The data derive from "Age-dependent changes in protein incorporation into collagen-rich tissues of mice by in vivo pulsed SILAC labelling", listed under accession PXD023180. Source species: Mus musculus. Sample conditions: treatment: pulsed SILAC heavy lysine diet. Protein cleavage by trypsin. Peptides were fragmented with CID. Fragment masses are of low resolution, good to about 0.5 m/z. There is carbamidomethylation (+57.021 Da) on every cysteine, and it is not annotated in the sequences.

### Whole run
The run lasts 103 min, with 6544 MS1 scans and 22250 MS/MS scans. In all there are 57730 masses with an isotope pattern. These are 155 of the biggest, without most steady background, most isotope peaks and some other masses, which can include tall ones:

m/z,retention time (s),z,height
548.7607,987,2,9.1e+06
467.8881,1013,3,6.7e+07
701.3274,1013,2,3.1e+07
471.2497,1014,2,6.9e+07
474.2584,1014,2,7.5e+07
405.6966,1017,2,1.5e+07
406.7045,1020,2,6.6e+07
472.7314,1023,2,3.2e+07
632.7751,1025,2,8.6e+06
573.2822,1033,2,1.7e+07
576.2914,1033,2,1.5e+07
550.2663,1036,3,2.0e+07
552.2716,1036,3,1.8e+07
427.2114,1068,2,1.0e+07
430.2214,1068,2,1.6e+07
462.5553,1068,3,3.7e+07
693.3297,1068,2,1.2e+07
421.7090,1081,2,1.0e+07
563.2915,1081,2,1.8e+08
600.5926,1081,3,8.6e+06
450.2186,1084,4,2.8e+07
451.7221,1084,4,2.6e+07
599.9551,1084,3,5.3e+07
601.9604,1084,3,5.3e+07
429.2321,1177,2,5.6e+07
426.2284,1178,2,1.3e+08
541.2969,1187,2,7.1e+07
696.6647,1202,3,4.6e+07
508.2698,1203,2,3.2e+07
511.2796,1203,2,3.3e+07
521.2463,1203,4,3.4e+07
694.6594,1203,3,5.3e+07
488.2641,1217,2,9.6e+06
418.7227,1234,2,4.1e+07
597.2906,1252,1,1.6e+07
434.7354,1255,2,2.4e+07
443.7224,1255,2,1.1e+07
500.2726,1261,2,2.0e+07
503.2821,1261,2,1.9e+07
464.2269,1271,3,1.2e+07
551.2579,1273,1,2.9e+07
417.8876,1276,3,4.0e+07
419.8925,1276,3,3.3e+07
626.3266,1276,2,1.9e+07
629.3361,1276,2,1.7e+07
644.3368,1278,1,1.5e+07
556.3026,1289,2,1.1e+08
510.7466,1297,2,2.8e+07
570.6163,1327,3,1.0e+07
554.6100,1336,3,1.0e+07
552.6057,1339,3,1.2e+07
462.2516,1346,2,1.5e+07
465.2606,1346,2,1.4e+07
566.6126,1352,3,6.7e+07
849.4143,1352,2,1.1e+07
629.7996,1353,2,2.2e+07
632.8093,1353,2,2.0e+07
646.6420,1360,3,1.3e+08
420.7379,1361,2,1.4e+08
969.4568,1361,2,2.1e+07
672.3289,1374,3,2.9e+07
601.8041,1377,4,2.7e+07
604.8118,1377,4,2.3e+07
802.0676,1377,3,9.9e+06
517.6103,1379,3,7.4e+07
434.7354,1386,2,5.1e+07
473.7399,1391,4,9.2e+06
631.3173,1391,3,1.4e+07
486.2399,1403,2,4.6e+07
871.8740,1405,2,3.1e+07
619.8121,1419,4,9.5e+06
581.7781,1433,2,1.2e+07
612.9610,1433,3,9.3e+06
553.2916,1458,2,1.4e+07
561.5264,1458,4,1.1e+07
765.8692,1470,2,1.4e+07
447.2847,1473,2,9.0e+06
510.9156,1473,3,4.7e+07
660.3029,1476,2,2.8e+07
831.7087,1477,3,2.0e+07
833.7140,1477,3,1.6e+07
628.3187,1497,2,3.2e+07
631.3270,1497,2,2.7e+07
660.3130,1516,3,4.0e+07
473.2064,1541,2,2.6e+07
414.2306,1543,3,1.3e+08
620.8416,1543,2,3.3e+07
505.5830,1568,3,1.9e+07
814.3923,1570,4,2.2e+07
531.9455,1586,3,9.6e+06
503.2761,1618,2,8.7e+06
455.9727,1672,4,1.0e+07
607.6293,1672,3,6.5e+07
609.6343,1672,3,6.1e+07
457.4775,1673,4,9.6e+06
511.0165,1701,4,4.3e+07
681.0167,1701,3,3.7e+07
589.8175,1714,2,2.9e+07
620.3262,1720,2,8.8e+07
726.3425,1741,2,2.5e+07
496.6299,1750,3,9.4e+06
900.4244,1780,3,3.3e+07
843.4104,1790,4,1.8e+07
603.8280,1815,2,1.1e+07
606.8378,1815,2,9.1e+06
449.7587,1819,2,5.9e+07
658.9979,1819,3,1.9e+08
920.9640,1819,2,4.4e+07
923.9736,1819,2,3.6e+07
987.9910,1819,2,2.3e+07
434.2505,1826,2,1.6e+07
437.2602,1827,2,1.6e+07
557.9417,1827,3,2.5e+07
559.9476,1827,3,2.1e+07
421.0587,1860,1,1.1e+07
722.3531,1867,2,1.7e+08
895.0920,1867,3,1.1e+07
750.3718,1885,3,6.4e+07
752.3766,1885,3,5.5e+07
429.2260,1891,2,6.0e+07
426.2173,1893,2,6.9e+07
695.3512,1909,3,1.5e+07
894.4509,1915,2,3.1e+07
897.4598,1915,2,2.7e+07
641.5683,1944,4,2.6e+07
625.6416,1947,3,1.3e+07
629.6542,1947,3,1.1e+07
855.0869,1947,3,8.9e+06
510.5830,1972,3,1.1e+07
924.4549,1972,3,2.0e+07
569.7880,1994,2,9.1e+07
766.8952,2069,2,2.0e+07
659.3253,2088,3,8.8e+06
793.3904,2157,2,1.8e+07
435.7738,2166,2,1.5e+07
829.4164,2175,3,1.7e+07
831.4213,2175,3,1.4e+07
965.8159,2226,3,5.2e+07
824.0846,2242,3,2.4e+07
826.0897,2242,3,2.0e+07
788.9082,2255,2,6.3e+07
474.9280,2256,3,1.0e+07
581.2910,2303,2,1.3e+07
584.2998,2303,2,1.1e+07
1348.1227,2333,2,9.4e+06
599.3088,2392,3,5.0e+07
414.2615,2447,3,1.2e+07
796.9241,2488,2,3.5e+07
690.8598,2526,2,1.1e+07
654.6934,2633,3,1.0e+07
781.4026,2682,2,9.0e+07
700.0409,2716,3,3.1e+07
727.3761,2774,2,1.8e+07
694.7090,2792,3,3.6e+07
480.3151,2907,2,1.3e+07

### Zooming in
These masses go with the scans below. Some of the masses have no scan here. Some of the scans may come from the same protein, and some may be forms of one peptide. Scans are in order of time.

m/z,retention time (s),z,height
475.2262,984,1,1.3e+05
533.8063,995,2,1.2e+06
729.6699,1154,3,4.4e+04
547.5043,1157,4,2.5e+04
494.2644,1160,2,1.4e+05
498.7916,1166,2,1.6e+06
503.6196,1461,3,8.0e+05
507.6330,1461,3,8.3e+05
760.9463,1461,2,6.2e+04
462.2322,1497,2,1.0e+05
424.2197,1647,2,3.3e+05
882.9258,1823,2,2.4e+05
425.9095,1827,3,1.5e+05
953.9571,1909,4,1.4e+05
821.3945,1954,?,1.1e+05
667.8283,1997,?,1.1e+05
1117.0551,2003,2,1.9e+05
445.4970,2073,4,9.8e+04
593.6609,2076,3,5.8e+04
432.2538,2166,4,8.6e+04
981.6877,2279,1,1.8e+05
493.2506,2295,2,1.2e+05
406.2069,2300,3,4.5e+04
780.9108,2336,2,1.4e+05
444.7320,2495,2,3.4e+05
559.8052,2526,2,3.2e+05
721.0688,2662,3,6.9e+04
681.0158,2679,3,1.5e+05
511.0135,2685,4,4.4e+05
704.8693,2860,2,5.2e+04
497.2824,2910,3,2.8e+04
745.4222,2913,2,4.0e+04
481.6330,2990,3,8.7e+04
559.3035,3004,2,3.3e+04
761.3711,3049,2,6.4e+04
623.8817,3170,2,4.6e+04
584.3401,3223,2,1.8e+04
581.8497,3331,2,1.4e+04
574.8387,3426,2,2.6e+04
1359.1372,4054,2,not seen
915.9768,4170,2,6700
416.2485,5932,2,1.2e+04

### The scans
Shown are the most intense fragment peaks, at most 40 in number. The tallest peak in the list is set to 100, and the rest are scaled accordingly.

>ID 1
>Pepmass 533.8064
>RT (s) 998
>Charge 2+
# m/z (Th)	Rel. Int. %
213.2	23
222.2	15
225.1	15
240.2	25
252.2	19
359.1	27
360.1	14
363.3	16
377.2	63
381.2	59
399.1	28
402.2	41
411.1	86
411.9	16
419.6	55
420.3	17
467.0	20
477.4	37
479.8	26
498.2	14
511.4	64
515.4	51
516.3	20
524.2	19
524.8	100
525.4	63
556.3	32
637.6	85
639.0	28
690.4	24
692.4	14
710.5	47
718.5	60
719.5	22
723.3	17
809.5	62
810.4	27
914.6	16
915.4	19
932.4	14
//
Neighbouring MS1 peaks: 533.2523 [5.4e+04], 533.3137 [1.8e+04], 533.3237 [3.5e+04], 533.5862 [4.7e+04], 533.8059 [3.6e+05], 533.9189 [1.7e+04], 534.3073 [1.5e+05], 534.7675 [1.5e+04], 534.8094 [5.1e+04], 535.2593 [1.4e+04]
What each peak is:
ion	m/z
precursor-H2O++	524.8
y4	511.4
y3	377.2
b7-H2O	809.5
y7++	419.6
y6	710.5
y8++	477.4
b5	556.3
y3-H2O	359.1
y2	240.2
b6	690.4
b8	914.6
y2-H2O	222.2
y6-H2O	692.4
Leading candidate: IDQAQK(+6)HSK(+6), near certain, 99%
From: Troponin T, fast skeletal muscle (Tnnt3, Q9QZ47)

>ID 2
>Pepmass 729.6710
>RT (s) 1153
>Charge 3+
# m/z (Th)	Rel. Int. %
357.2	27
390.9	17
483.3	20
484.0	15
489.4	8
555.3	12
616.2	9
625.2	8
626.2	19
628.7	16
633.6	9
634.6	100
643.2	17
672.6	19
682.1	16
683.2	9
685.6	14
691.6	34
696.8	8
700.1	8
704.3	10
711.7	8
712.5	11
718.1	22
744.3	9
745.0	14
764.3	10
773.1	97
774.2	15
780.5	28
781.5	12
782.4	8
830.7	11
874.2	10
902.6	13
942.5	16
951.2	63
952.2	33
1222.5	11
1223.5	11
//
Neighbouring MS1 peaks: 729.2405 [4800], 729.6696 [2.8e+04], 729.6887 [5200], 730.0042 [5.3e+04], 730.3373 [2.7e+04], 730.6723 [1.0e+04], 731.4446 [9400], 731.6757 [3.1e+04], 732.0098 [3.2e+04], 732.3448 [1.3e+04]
What each peak is:
ion	m/z
y19+++	634.6
y15++	773.1
b11 or y19++	951.2
y21+++	691.6
y7	780.5
y9++	483.3
y20+++	672.6
y5	626.2
y7++	390.9
b7	643.2
b8-H2O	682.1
b20++	942.5
y18++	902.6
y16++	830.7
b13	1222.5
y17++	874.2
b15++	704.3
b7-H2O	625.2
y4	489.4
b8	700.1
Leading candidate: DGNPGSDGPPGRDGQPGHKGER, near certain, 99%
From: Collagen alpha-2(I) chain (Col1a2, Q01149)

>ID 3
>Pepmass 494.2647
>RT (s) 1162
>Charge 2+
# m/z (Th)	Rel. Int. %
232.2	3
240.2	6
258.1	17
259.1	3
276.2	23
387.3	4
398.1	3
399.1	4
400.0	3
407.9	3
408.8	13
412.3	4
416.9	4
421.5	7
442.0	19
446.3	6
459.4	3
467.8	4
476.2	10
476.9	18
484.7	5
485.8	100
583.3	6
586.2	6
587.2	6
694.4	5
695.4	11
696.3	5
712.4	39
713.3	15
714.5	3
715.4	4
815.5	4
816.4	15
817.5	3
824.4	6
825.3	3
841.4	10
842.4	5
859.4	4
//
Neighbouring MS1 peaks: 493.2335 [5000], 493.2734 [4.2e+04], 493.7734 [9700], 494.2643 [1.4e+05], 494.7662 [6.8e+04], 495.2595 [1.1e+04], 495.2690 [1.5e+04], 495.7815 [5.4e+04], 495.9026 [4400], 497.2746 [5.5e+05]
What each peak is:
ion	m/z
b6	712.4
y2	276.2
y2-H2O	258.1
b6 isotope	713.3
b6-NH3	695.4
y4	476.2
b7	841.4
b5	583.3
b7-NH3	824.4
b6-NH3 isotope	696.3
b6-H2O	694.4
y7	859.4
b3	399.1
b7-NH3 isotope	825.3
Leading candidate: QNRLAEEK, near certain, 98%
From: Troponin T, fast skeletal muscle (Tnnt3, Q9QZ47)

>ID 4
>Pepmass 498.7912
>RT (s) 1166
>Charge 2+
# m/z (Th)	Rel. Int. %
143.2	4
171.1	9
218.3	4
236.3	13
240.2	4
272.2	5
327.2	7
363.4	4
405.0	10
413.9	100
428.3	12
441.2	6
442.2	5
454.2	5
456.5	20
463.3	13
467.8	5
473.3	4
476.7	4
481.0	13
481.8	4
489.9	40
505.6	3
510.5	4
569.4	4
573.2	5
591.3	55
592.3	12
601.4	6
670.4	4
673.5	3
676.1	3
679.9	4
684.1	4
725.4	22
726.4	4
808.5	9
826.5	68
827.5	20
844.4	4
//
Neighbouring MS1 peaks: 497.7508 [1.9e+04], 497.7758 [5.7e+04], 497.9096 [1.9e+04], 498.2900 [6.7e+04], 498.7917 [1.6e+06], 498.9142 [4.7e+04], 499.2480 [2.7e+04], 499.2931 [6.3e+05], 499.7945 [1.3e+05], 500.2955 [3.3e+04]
What each peak is:
ion	m/z
y7++	413.9
y7	826.5
y5	591.3
precursor-H2O++	489.9
y6	725.4
y7 isotope	827.5
y8++	463.3
y4	428.3
y5 isotope	592.3
y7-H2O++	405.0
b2	171.1
y7-H2O	808.5
y3	327.2
b3	272.2
b6	670.4
y2	240.2
a2	143.2
y6++	363.4
y6 isotope	726.4
b5	569.4
b8	844.4
Leading candidate: AVTK(+6)YTSSK(+6), near certain, 99%
From: Histone H2B type 1-C/E/G (H2bc4, Q6ZWY9) (or a close relative)

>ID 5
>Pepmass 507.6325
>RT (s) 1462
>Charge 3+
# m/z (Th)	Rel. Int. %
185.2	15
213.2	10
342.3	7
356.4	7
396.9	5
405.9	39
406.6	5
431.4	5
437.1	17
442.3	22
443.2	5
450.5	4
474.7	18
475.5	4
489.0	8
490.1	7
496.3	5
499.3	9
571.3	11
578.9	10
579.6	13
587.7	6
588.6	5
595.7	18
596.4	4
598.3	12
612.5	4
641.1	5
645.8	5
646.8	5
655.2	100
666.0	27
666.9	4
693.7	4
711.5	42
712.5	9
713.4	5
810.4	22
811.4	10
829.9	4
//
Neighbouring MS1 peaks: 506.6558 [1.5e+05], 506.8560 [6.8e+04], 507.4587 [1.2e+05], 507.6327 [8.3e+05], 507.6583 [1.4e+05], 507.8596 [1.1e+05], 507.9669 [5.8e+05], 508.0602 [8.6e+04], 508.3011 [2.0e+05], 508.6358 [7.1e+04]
What each peak is:
ion	m/z
y12++	655.2
b6 or y13++	711.5
y8++	405.9
y8	810.4
y9++ or y13+++	474.7
y12+++	437.1
a2	185.2
y6	598.3
b2	213.2
y8 isotope	811.4
y11-H2O++	578.9
b6++	356.4
y11++	587.7
Leading candidate: VLK(+6)QVHPDTGISSK(+6), near certain, 99%
From: Histone H2B type 1-C/E/G (H2bc4, Q6ZWY9) (or a close relative)

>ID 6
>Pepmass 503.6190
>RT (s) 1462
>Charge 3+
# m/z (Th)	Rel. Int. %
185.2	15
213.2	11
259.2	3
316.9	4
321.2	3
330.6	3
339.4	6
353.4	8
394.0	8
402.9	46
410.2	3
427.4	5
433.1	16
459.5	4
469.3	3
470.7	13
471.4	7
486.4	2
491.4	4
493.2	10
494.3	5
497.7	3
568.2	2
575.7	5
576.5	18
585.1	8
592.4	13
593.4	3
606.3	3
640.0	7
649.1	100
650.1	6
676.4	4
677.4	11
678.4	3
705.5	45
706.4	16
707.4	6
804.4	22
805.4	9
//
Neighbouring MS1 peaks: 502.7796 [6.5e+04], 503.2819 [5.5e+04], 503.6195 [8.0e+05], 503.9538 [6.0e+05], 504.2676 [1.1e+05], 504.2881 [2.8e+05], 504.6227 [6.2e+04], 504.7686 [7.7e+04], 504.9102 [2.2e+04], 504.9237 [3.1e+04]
Against scan 5, the neutral mass is about 12.04 Da lighter. Recurring here: scan 5's b2. Moved by the same mass, divided by the ion's charge: scan 5's y12++ to 649.1, y12+++ to 433.1.
What each peak is:
ion	m/z
y12++	649.1
y8++	402.9
b6 or y13++	705.5
y8	804.4
y12+++	433.1
a2	185.2
y13+++	470.7
y6	592.4
a6	677.4
b2	213.2
y8 isotope	805.4
b6++	353.4
y11++	585.1
y9++	471.4
y5	491.4
b8++	459.5
y6 isotope	593.4
b4	469.3
y3	321.2
Leading candidate: VLKQVHPDTGISSK, near certain, 99%
From: Histone H2B type 1-C/E/G (H2bc4, Q6ZWY9) (or a close relative)

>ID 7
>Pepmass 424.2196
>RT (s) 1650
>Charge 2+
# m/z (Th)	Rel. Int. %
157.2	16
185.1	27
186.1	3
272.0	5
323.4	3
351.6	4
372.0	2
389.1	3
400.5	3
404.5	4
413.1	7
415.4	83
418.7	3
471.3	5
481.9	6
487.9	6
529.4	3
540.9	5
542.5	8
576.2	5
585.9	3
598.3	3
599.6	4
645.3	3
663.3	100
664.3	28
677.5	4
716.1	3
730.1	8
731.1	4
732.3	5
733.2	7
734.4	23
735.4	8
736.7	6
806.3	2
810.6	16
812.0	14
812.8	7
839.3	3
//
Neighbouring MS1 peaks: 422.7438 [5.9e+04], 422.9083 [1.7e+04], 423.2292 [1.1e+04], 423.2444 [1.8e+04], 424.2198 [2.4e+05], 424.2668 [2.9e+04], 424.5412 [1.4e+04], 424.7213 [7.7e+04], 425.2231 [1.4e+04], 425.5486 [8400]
What each peak is:
ion	m/z
y5	663.3
precursor-H2O++	415.4
y5 isotope	664.3
b2	185.1
y6	734.4
a2	157.2
y6 isotope	735.4
y3	413.1
b3	272.0
y4	576.2
y5-H2O	645.3
Leading candidate: LASYMEK(+6), near certain, 98%
From: Keratin, type I cuticular Ha1 (Krt31, Q61765) (or a close relative)

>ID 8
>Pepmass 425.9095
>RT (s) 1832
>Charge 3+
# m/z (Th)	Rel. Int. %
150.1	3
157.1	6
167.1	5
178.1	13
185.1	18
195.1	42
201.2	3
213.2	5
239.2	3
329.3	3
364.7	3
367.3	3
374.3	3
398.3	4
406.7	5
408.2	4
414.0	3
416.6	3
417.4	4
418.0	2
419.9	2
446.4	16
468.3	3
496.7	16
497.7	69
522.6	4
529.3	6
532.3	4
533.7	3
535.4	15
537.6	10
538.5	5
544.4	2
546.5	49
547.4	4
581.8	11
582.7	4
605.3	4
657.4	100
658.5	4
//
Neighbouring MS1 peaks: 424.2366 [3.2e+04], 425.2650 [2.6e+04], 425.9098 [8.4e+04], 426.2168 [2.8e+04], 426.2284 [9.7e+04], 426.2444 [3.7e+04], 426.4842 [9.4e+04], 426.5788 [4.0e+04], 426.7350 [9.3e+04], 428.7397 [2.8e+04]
What each peak is:
ion	m/z
y11++	546.5
b2	185.1
y10++	496.7
y9++	446.4
y12++	581.8
y11-H2O++	537.6
a2	157.1
b2-H2O	167.1
y5	605.3
y4	468.3
Leading candidate: IAVTGTGAHPAFK(+6), near certain, 99%
From: Glutathione peroxidase 7 (Gpx7, Q99LJ6)

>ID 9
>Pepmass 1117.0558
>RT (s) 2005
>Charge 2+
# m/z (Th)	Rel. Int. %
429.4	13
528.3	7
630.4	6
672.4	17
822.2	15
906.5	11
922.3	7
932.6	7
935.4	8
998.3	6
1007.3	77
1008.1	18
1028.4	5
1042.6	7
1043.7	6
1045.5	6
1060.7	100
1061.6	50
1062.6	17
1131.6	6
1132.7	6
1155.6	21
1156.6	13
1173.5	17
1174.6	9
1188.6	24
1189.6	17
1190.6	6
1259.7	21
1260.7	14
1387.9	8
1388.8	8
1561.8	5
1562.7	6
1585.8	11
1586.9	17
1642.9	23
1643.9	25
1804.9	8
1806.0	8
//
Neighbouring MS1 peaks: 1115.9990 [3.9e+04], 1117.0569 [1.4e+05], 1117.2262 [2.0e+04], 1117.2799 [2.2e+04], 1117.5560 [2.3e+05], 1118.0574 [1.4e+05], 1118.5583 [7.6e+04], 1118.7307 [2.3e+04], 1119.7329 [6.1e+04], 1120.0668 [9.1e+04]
What each peak is:
ion	m/z
y12	1060.7
y24++	1007.3
y12 isotope	1061.6
y20 isotope	1643.9
y14	1188.6
y20	1642.9
y15	1259.7
b14-H2O	1155.6
y8	672.4
b14	1173.5
y14 isotope	1189.6
y20++	822.2
y15 isotope	1260.7
b14-H2O isotope	1156.6
y5	429.4
y19	1585.8
y10	906.5
b14 isotope	1174.6
b21	1804.9
b21 isotope	1806.0
y17	1387.9
y17 isotope	1388.8
y22++	922.3
y6	528.3
y12-H2O	1042.6
b18 isotope	1562.7
y13	1131.6
b12	1045.5
b18	1561.8
b12-NH3	1028.4
Leading candidate: GYP(ox)GSIGPTGAAGAPGPHGSVGPAGK, likely, 70%
From: Collagen alpha-2(I) chain (Col1a2, Q01149), if the peptide is right

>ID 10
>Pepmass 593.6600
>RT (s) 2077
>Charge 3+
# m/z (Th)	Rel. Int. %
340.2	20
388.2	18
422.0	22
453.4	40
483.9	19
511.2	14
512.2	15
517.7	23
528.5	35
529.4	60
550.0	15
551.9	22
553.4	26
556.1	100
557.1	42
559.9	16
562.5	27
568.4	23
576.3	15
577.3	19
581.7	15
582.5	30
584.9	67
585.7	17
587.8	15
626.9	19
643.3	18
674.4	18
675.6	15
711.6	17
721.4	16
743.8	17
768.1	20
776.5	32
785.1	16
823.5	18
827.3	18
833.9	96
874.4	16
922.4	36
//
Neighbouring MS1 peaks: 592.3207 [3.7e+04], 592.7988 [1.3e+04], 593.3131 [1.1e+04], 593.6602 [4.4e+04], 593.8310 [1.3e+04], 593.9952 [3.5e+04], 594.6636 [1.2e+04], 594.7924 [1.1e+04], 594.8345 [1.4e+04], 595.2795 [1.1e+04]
What each peak is:
ion	m/z
y14+++	556.1
y14++	833.9
y7++	453.4
y4	528.5
b3	340.2
y5 or b6-NH3	643.3
b8	874.4
y13++	785.1
precursor-H2O+++	587.8
b9++ or y8++	511.2
Leading candidate: IPEGEK(+6)VDFDDIQK(+6)K(+6), near certain, 98%
From: Troponin T, fast skeletal muscle (Tnnt3, Q9QZ47)

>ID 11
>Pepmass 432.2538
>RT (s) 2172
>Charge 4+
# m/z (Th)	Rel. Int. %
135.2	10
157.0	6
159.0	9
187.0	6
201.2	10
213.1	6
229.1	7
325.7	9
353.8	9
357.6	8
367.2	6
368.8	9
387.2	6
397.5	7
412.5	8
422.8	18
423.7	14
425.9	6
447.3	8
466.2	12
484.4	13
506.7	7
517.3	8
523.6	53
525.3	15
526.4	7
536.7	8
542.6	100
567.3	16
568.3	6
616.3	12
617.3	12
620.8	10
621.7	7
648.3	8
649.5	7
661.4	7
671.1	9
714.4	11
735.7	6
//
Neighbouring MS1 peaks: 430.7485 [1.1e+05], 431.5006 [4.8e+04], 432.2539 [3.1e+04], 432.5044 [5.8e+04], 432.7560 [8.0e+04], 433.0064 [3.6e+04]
What each peak is:
ion	m/z
y15+++	542.6
y14+++	523.6
y5	567.3
y4	466.2
y6	714.4
y11++	620.8
b2	159.0
y12-H2O++	661.4
b10++	506.7
b4	387.2
y3	367.2
y5 isotope	568.3
Leading candidate: TGVEVGK(+6)PTHFTVLTK(+6), near certain, 99%
From: Filamin-C (Flnc, Q8VHX6)

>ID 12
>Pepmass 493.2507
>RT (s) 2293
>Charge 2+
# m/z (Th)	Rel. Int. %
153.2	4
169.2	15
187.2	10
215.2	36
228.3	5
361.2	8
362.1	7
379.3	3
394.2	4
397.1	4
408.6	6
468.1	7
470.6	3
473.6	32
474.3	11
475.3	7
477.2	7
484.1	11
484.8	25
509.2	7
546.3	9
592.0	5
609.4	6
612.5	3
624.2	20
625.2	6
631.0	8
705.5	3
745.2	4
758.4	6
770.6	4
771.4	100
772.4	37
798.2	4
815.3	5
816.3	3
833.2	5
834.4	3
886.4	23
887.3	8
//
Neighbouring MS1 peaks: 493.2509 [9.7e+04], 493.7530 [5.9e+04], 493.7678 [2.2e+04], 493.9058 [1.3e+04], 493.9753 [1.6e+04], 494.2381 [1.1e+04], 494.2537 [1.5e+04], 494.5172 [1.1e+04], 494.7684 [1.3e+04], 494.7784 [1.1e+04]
What each peak is:
ion	m/z
y6	771.4
y6 isotope	772.4
b2	215.2
y7	886.4
y5	624.2
precursor-H2O++	484.1
a2	187.2
y7 isotope	887.3
y4	509.2
b4	477.2
y5 isotope	625.2
b5	592.0
b7	833.2
b7-H2O	815.3
y1	153.2
y3	394.2
b7 isotope	834.4
Leading candidate: VDFDDIQK(+6), near certain, 99%
From: Troponin T, fast skeletal muscle (Tnnt3, Q9QZ47)

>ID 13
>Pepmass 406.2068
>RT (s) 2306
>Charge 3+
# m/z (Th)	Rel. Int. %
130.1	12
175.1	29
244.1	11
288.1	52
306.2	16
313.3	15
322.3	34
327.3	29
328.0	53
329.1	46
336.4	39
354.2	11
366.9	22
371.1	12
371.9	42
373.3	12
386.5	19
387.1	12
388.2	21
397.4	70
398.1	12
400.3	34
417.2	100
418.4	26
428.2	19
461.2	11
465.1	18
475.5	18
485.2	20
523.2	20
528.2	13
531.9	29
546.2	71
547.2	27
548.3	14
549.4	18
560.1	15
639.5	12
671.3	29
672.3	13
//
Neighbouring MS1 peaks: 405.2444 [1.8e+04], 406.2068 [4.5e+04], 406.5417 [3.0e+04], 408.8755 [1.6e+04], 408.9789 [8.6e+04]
What each peak is:
ion	m/z
y3	417.2
y4	546.2
y2	288.1
b6++	336.4
precursor-H2O+++	400.3
b6	671.3
b6-H2O++	327.3
y1	175.1
y4 isotope	547.2
y3 isotope	418.4
y5++	366.9
b5	485.2
y8++	523.2
b4	428.2
y4-H2O	528.2
b6 isotope	672.3
Leading candidate: DGRVGWEELR, near certain, 99%
From: Reticulocalbin-3 (Rcn3, Q8BH97)

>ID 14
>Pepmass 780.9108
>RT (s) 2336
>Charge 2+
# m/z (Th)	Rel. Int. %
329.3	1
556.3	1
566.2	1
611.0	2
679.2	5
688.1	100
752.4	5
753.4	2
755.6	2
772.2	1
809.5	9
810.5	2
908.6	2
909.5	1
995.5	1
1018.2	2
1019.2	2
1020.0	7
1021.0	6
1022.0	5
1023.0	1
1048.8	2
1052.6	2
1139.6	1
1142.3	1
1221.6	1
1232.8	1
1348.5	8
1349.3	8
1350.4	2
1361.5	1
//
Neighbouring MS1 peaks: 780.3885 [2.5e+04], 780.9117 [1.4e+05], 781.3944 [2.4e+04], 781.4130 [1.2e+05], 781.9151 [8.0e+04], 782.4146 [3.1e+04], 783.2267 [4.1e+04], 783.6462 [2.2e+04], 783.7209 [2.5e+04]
What each peak is:
ion	m/z
y16++	688.1
y9 or b10	809.5
y16-H2O++	679.2
y14++	611.0
y10	908.6
y12	1052.6
y6	556.3
b15	1232.8
y3	329.3
y10 isotope	909.5
Leading candidate: GEPGPAGSVGPVGAVGPR, near certain, 99%
From: Collagen alpha-2(I) chain (Col1a2, Q01149)

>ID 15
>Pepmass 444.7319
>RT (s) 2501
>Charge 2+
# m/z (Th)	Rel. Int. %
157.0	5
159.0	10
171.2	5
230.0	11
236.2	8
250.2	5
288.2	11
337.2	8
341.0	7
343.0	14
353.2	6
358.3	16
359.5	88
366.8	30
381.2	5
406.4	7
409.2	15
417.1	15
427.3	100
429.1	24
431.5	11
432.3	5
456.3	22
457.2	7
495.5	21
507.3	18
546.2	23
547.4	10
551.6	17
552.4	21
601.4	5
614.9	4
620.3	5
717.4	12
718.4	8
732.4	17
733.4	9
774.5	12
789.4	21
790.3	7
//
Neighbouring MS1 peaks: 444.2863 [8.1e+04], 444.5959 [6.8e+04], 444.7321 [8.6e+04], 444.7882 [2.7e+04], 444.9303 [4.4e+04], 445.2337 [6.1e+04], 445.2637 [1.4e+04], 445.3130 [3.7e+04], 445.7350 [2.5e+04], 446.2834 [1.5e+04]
Compared with scan 13, this peptide measures about 328.15 Da lighter. Shared peaks include scan 13's y2, y3, y4 and y5++. Moved by the same mass: scan 13's b5 to 157.0 (b2 here), b6 to 343.0 (b3 here).
What each peak is:
ion	m/z
y5++	366.8
y4	546.2
y6	789.4
y5	732.4
y3	417.1
b3	343.0
y2	288.2
y4 isotope	547.4
immonium W	159.0
y5 isotope	733.4
y6 isotope	790.3
b2	157.0
b5	601.4
Leading candidate: VGWEELR, near certain, 98%
From: Reticulocalbin-3 (Rcn3, Q8BH97)

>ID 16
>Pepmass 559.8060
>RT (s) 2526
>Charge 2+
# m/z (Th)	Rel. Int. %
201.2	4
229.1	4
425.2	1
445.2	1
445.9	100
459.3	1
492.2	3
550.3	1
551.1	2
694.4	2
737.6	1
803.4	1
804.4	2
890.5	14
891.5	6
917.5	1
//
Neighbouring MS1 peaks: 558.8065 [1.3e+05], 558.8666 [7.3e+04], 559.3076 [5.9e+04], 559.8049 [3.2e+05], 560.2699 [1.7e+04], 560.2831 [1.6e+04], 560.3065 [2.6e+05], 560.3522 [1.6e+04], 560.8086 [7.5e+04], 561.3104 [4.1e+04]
What each peak is:
ion	m/z
y8++	445.9
y8	890.5
y8 isotope	891.5
a2	201.2
b2	229.1
y4	492.2
b4	425.2
Leading candidate: DIPVDSPELK(+6), likely, 80%
From: Kininogen-1 (Kng1, O08677), if the peptide is right

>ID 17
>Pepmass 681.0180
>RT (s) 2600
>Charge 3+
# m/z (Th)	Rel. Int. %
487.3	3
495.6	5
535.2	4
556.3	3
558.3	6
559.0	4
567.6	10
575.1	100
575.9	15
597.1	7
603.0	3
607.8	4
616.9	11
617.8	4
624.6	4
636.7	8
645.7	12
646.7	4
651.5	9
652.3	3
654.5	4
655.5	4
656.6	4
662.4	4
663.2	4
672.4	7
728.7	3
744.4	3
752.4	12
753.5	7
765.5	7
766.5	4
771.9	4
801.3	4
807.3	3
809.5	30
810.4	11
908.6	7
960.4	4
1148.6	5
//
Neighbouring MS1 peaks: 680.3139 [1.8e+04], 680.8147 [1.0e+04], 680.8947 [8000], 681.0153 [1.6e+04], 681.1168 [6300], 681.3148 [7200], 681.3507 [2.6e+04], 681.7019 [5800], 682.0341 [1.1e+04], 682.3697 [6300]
What each peak is: no assignments
Leading candidate: unknown

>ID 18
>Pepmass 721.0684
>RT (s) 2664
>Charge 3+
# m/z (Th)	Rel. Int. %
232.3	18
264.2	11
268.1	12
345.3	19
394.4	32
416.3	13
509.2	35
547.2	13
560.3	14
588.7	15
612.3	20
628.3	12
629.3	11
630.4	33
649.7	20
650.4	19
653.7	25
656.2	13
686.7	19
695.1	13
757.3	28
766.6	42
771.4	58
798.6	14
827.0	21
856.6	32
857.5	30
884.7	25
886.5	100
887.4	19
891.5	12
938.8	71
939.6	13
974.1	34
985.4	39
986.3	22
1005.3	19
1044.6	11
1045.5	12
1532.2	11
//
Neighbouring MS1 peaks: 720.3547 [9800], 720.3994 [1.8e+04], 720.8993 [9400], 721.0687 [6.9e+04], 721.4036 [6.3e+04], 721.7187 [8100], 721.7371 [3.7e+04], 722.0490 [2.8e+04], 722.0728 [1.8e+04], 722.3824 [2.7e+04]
Against scan 12, this peptide measures about 1175.70 Da heavier. Recurring here: scan 12's y3, y4, y6 and y7.
What each peak is:
ion	m/z
y7	886.5
y16++	938.8
y6	771.4
y13++	766.6
y8	985.4
y4	509.2
y17++	974.1
b6	630.4
y3	394.4
b8	856.6
b16++	884.7
y11++	653.7
y8 isotope	986.3
b15++	827.0
y17+++	649.7
y7 isotope	887.4
b18++	1005.3
b11++	588.7
y9++	560.3
b3-H2O	268.1
y2-NH3	264.2
Leading candidate: LTAPK(+6)IPEGEK(+6)VDFDDIQK(+6), near certain, 99%
From: Troponin T, fast skeletal muscle (Tnnt3, Q9QZ47)

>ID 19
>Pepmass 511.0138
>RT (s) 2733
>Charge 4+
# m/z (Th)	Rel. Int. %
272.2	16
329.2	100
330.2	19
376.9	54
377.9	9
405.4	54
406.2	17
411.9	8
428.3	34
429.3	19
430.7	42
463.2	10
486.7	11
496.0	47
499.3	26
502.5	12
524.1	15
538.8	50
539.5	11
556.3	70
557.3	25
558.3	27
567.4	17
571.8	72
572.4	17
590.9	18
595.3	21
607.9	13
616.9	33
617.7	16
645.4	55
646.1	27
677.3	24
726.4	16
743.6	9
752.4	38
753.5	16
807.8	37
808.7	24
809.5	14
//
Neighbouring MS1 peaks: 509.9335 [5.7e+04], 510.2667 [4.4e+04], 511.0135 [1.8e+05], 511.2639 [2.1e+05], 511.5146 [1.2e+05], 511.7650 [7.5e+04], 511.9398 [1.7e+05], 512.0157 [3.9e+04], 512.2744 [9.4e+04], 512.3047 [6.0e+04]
What each peak is:
ion	m/z
y3	329.2
b19+++	571.8
y6	556.3
b14++	645.4
y9++	405.4
y8++	376.9
b18+++	538.8
b16+++	496.0
b14+++	430.7
y8	752.4
b18++	807.8
y4	428.3
b13++	616.9
b12-H2O++	558.3
y5	499.3
y6 isotope	557.3
b20+++	590.9
b12++	567.4
y8 isotope	753.5
y2	272.2
b13-H2O++	607.9
b15+++	463.2
b16++	743.6
Leading candidate: HGNRGEP(ox)GPAGSVGPVGAVGPR, likely, 70%
From: Collagen alpha-2(I) chain (Col1a2, Q01149), if the peptide is right

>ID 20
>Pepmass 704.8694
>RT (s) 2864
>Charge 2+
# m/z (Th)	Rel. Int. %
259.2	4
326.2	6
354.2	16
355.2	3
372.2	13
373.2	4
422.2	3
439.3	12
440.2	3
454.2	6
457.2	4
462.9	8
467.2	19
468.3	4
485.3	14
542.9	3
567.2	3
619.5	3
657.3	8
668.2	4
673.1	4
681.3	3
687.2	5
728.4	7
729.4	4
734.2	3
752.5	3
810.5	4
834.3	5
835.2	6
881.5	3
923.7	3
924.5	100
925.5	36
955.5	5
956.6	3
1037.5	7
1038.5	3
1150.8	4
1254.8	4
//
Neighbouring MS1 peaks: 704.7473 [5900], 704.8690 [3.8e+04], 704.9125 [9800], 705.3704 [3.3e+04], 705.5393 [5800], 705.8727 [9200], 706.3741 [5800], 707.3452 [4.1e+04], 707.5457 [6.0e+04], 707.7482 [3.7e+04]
What each peak is:
ion	m/z
y8	924.5
y8 isotope	925.5
b4-H2O	467.2
b3-H2O	354.2
b4	485.3
b3	372.2
y8++	462.9
y5	657.3
y9	1037.5
y6	728.4
a4	457.2
y7-NH3	810.5
y10	1150.8
y6 isotope	729.4
b3 isotope	373.2
b2	259.2
b7	752.5
b3-H2O isotope	355.2
y9 isotope	1038.5
b6	681.3
Leading candidate: EEIIPVAPEYDK(+6), very likely, 90%
From: Medium-chain specific acyl-CoA dehydrogenase, mitochondrial (Acadm, P45952)

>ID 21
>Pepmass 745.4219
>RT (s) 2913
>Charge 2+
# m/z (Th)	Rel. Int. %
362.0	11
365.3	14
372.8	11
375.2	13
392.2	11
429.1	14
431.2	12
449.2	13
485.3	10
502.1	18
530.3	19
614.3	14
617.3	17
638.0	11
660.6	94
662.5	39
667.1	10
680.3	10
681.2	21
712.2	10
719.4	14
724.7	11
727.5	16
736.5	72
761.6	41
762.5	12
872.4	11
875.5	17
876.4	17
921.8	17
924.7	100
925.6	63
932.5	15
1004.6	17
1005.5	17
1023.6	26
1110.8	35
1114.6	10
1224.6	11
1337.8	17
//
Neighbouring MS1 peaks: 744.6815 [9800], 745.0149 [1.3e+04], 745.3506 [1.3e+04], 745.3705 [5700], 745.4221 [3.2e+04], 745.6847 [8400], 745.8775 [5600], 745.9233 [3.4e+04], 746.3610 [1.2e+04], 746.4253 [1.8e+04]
What each peak is:
ion	m/z
y7	924.7
precursor-H2O++	736.5
y7 isotope	925.6
y6	761.6
y5	662.5
y9	1110.8
y8	1023.6
y11++	681.2
b11	1337.8
y3	365.3
b4-H2O	449.2
y6 isotope	762.5
b3-H2O	362.0
b10	1224.6
Leading candidate: ESYSVYVYK(+6)VLK(+6), near certain, 99%
From: Histone H2B type 1-C/E/G (H2bc4, Q6ZWY9) (or a close relative)

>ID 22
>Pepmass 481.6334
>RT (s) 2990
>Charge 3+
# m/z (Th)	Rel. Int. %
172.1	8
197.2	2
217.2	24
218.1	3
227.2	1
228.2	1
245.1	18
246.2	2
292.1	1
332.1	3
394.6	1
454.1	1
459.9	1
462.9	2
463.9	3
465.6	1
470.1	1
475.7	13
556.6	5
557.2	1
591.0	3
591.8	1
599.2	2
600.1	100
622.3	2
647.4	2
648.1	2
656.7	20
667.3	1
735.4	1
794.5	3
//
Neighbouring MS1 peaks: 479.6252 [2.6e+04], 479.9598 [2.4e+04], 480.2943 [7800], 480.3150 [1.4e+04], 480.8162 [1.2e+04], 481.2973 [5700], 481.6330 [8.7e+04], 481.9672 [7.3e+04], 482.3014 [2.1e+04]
What each peak is:
ion	m/z
y11++	600.1
a2	217.2
y12++	656.7
b2	245.1
precursor-H2O+++	475.7
y10++	556.6
b3	332.1
y7	794.5
y11-H2O++	591.0
Leading candidate: MLSGFIPLK(+6)PTVK(+6), likely, 80%
From: Murinoglobulin-1 (Mug1, P28665) (or a close relative), if the peptide is right

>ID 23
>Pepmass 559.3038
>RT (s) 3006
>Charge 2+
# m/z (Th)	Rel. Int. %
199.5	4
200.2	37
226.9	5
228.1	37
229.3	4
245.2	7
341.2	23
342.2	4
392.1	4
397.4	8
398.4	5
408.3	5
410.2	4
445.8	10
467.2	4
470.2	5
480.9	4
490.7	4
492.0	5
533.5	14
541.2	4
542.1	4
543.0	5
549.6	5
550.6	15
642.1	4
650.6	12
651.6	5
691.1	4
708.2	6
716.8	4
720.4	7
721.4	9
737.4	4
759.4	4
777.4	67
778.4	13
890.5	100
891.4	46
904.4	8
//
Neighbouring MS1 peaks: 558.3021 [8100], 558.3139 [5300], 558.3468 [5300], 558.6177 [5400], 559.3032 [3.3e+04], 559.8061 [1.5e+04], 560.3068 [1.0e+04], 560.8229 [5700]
What each peak is:
ion	m/z
y7	890.5
y6	777.4
y7 isotope	891.4
a2	200.2
b2	228.1
b3	341.2
precursor-H2O++	550.6
y6 isotope	778.4
y7++	445.8
y5	720.4
y6-H2O	759.4
y3	410.2
Leading candidate: NIIGYFEQK(+6), near certain, 98%
From: Endoplasmic reticulum resident protein 44 (Erp44, Q9D1Q6)

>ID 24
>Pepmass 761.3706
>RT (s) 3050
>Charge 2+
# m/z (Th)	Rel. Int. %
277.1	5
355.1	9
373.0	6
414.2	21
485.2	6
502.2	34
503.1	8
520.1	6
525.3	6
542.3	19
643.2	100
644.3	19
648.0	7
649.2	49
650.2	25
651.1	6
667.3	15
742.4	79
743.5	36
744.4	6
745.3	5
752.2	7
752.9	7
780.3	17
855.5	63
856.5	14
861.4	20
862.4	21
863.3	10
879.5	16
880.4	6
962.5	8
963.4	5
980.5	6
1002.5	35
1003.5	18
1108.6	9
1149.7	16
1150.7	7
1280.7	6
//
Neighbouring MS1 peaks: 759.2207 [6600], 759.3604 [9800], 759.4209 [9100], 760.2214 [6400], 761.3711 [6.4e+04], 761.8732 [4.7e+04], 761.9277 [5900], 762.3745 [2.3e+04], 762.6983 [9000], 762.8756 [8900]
What each peak is:
ion	m/z
y5	643.2
y6	742.4
y7	855.5
b5-H2O	649.2
y6 isotope	743.5
y8	1002.5
b4-H2O	502.2
y3	414.2
b7-NH3	862.4
b7-H2O	861.4
y5 isotope	644.3
y4	542.3
y8 isotope	1003.5
b6	780.3
b7	879.5
y9	1149.7
b5	667.3
y7 isotope	856.5
b7-NH3 isotope	863.3
b3-H2O	355.1
b9	1108.6
b8-H2O	962.5
y9 isotope	1150.7
b3	373.0
b8	980.5
y4-NH3	525.3
b7 isotope	880.4
b4	520.1
Leading candidate: ENEFFIVTQTCK(+6), near certain, 99%
From: Kininogen-1 (Kng1, O08677)

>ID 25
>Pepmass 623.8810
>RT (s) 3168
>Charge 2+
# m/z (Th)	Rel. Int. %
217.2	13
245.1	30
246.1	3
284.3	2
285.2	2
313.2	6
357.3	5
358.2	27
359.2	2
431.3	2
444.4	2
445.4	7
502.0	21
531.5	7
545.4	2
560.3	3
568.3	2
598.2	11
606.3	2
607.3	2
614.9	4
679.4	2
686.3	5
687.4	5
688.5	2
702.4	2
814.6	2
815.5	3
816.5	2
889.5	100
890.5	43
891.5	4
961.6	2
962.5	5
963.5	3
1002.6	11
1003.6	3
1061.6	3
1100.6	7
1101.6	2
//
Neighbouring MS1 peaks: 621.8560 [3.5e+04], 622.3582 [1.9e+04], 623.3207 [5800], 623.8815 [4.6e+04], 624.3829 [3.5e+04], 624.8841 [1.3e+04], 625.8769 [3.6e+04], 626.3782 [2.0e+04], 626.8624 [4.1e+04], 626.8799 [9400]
What each peak is:
ion	m/z
y8	889.5
b2	245.1
b3	358.2
y9++	502.0
a2	217.2
y9	1002.6
b10	1100.6
y8++	445.4
y3	357.3
precursor-H2O++	614.9
y9 isotope	1003.6
b3 isotope	359.2
b10 isotope	1101.6
b5	568.3
b6	702.4
Leading candidate: IMIPLK(+6)TSPLQ, near certain, 99%
From: Protein NipSnap homolog 2 (Nipsnap2, O55126)

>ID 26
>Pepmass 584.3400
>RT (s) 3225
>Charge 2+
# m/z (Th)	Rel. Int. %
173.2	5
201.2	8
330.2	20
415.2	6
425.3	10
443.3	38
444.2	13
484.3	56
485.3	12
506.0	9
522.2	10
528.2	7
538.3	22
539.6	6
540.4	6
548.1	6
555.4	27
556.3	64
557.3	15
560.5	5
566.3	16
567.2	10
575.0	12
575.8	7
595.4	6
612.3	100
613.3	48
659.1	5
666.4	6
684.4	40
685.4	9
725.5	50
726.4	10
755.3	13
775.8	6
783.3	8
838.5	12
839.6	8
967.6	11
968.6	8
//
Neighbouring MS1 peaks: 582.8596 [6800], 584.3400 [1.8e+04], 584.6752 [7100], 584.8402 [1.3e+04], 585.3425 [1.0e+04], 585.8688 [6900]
What each peak is:
ion	m/z
y6	612.3
b5	556.3
y4	484.3
y7	725.5
b7	684.4
b4	443.3
y5	555.4
b5-H2O or y5-NH3	538.3
b3	330.2
b5 isotope	557.3
b4 isotope	444.2
y8	838.5
y4 isotope	485.3
y9	967.6
y7 isotope	726.4
b4-H2O	425.3
b7 isotope	685.4
y9 isotope	968.6
y8 isotope	839.6
b2	201.2
a4	415.2
b7-H2O	666.4
a2	173.2
Leading candidate: SLEIIGAPFSK(+6), near certain, 99%
From: Arginase-1 (Arg1, Q61176)

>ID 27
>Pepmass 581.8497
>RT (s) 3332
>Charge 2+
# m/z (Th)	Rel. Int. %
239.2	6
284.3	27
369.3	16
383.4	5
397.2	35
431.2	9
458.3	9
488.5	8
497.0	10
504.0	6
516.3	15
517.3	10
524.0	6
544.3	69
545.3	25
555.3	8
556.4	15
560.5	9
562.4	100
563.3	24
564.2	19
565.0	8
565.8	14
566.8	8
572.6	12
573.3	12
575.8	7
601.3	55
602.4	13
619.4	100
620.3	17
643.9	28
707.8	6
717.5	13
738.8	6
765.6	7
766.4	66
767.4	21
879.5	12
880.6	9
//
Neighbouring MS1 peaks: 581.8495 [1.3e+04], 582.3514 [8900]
What each peak is:
ion	m/z
y6	562.4
y7	619.4
b5	544.3
y8	766.4
b6	601.3
b4	397.2
b3	284.3
b5 isotope	545.3
y6 isotope	563.3
y8 isotope	767.4
y7 isotope	620.3
a4	369.3
a5	516.3
b6 isotope	602.4
y9	879.5
y10++	497.0
Leading candidate: GILLFGPPGTGK(+6), very likely, 90%
From: Vacuolar protein sorting-associated protein 4B (Vps4b, P46467) (or a close relative)

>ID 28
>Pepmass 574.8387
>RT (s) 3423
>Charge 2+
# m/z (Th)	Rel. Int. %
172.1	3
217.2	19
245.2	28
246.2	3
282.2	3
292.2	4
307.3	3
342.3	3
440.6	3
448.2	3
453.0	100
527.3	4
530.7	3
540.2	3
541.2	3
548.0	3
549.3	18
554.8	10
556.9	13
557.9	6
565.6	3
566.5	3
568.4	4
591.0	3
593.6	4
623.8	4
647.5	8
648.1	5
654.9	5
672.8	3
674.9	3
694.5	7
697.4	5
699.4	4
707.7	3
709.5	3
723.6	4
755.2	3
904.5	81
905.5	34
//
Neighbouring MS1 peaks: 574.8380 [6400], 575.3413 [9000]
What each peak is:
ion	m/z
y8++	453.0
y8	904.5
y8 isotope	905.5
b2	245.2
a2	217.2
y6	694.5
b6	697.4
b5	568.4
b3	342.3
y2	282.2
Leading candidate: MLPLLEVAEK(+6), near certain, 99%
From: Olfactomedin-like protein 3 (Olfml3, Q8BK62)

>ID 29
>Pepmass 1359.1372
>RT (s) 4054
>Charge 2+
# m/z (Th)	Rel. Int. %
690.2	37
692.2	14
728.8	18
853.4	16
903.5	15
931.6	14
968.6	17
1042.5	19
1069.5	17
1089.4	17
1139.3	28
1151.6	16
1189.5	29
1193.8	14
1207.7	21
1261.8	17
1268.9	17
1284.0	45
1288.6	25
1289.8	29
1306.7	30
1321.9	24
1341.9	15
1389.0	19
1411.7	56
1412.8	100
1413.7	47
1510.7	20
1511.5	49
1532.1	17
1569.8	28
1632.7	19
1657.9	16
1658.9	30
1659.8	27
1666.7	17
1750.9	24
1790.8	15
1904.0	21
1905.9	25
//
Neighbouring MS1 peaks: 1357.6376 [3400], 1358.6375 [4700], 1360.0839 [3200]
What each peak is:
ion	m/z
y13	1411.7
y6	690.2
b11	1306.7
b11-NH3	1289.8
b10-H2O	1189.5
y10	1139.3
b11-H2O	1288.6
b16	1750.9
b10	1207.7
y17	1904.0
y14	1510.7
b15-NH3	1632.7
b9-H2O	1042.5
y15	1657.9
y7	853.4
y21-H2O++	1193.8
Leading candidate: AEILSNWN(deam)MFVGSQATNYGEDLTR, likely, 75%; or AEILSN(deam)WNMFVGSQATNYGEDLTR, long shot, 10%
The doubt is over which residue is modified.
From: Reticulocalbin-3 (Rcn3, Q8BH97)

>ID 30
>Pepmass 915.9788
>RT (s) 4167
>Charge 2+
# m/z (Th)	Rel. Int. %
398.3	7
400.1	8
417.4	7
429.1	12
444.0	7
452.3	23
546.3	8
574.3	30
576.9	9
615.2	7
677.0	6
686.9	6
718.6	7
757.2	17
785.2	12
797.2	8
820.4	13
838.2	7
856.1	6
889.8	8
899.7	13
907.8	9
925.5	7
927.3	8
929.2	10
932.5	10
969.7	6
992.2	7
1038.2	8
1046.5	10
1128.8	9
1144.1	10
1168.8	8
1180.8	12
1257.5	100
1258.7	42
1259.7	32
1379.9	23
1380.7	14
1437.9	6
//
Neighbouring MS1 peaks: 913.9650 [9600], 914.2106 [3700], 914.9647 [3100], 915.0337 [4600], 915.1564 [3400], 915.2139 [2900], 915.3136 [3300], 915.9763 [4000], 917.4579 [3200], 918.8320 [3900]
What each peak is:
ion	m/z
y11	1257.5
b5	574.3
b12	1379.9
y4	452.3
b12 isotope	1380.7
b8	899.7
y7	785.2
y8	932.5
b9	1046.5
a5	546.3
y12-H2O++	677.0
Leading candidate: FALEIPVEFSM(ox)VPMAK(+6), likely, 70%
From: Murinoglobulin-1 (Mug1, P28665), if the peptide is right

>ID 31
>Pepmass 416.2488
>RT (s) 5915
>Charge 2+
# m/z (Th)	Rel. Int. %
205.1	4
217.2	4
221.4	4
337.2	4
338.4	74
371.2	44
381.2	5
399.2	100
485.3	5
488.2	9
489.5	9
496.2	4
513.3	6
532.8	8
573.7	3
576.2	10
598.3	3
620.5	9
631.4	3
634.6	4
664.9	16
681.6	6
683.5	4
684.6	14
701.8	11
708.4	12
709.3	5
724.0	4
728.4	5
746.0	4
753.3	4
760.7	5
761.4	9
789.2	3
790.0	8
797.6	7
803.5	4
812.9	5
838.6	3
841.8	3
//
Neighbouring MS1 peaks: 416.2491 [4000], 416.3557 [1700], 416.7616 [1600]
What each peak is: no assignments
Leading candidate: no reliable match

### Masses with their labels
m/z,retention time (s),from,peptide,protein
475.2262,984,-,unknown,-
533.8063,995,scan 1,IDQAQK(+6)HSK(+6),Tnnt3
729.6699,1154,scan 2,DGNPGSDGPPGRDGQPGHKGER,Col1a2
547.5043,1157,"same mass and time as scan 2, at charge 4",DGNPGSDGPPGRDGQPGHKGER,Col1a2
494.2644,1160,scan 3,QNRLAEEK,Tnnt3
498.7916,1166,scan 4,AVTK(+6)YTSSK(+6),H2bc4 (or a close relative)
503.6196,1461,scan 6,VLKQVHPDTGISSK,H2bc4 (or a close relative)
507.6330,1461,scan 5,VLK(+6)QVHPDTGISSK(+6),H2bc4 (or a close relative)
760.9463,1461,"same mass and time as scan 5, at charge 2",VLK(+6)QVHPDTGISSK(+6),H2bc4 (or a close relative)
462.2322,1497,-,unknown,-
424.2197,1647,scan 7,LASYMEK(+6),Krt31 (or a close relative)
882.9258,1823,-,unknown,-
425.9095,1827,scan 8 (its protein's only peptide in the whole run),IAVTGTGAHPAFK(+6),Gpx7 (rests on one peptide)
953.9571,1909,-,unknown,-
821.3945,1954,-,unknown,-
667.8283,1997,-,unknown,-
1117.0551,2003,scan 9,GYP(ox)GSIGPTGAAGAPGPHGSVGPAGK (uncertain),"Col1a2, if the peptide is right"
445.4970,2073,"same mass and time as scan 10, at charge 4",IPEGEK(+6)VDFDDIQK(+6)K(+6),Tnnt3
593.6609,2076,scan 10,IPEGEK(+6)VDFDDIQK(+6)K(+6),Tnnt3
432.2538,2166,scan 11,TGVEVGK(+6)PTHFTVLTK(+6),Flnc
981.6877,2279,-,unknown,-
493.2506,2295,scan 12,VDFDDIQK(+6),Tnnt3
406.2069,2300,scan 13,DGRVGWEELR,Rcn3
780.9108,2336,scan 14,GEPGPAGSVGPVGAVGPR,Col1a2
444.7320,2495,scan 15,VGWEELR,Rcn3
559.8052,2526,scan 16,DIPVDSPELK(+6) (uncertain),"Kng1, if the peptide is right"
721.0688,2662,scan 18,LTAPK(+6)IPEGEK(+6)VDFDDIQK(+6),Tnnt3
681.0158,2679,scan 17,unknown,-
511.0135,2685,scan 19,HGNRGEP(ox)GPAGSVGPVGAVGPR (uncertain),"Col1a2, if the peptide is right"
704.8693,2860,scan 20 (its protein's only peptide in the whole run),EEIIPVAPEYDK(+6),Acadm (rests on one peptide)
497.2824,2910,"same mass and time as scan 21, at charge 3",ESYSVYVYK(+6)VLK(+6),H2bc4 (or a close relative)
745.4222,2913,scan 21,ESYSVYVYK(+6)VLK(+6),H2bc4 (or a close relative)
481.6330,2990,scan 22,MLSGFIPLK(+6)PTVK(+6) (uncertain),"Mug1 (or a close relative), if the peptide is right"
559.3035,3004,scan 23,NIIGYFEQK(+6),Erp44
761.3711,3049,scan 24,ENEFFIVTQTCK(+6),Kng1
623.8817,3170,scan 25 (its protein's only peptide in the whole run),IMIPLK(+6)TSPLQ,Nipsnap2 (rests on one peptide)
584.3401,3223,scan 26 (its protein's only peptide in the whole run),SLEIIGAPFSK(+6),Arg1 (rests on one peptide)
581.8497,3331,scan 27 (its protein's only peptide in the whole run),GILLFGPPGTGK(+6),Vps4b (or a close relative) (rests on one peptide)
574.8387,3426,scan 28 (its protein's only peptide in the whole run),MLPLLEVAEK(+6),Olfml3 (rests on one peptide)
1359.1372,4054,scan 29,AEILSNWN(deam)MFVGSQATNYGEDLTR (site uncertain),Rcn3
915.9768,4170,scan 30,FALEIPVEFSM(ox)VPMAK(+6) (uncertain),"Mug1, if the peptide is right"
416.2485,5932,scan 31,unknown,-

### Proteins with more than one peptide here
- Scans 1, 3, 10, 12 and 18: 5 peptides of Troponin T, fast skeletal muscle (Tnnt3, Q9QZ47). These scans cover residues 57-76, 132-139 and 249-257 of its 272 residues.
- Scans 2 and 14: 2 peptides of Collagen alpha-2(I) chain (Col1a2, Q01149). These scans cover residues 933-954 and 985-1002 of its 1372 residues. Scans 9 and 19 may belong here too.
- Scans 4, 5, 6 and 21: 3 peptides of Histone H2B type 1-C/E/G (H2bc4, Q6ZWY9). These scans cover residues 36-58 and 118-126 of its 126 residues. Each could also come from a close relative.
- Scans 13, 15 and 29: 3 peptides of Reticulocalbin-3 (Rcn3, Q8BH97). These scans cover residues 130-139 and 300-323 of its 328 residues.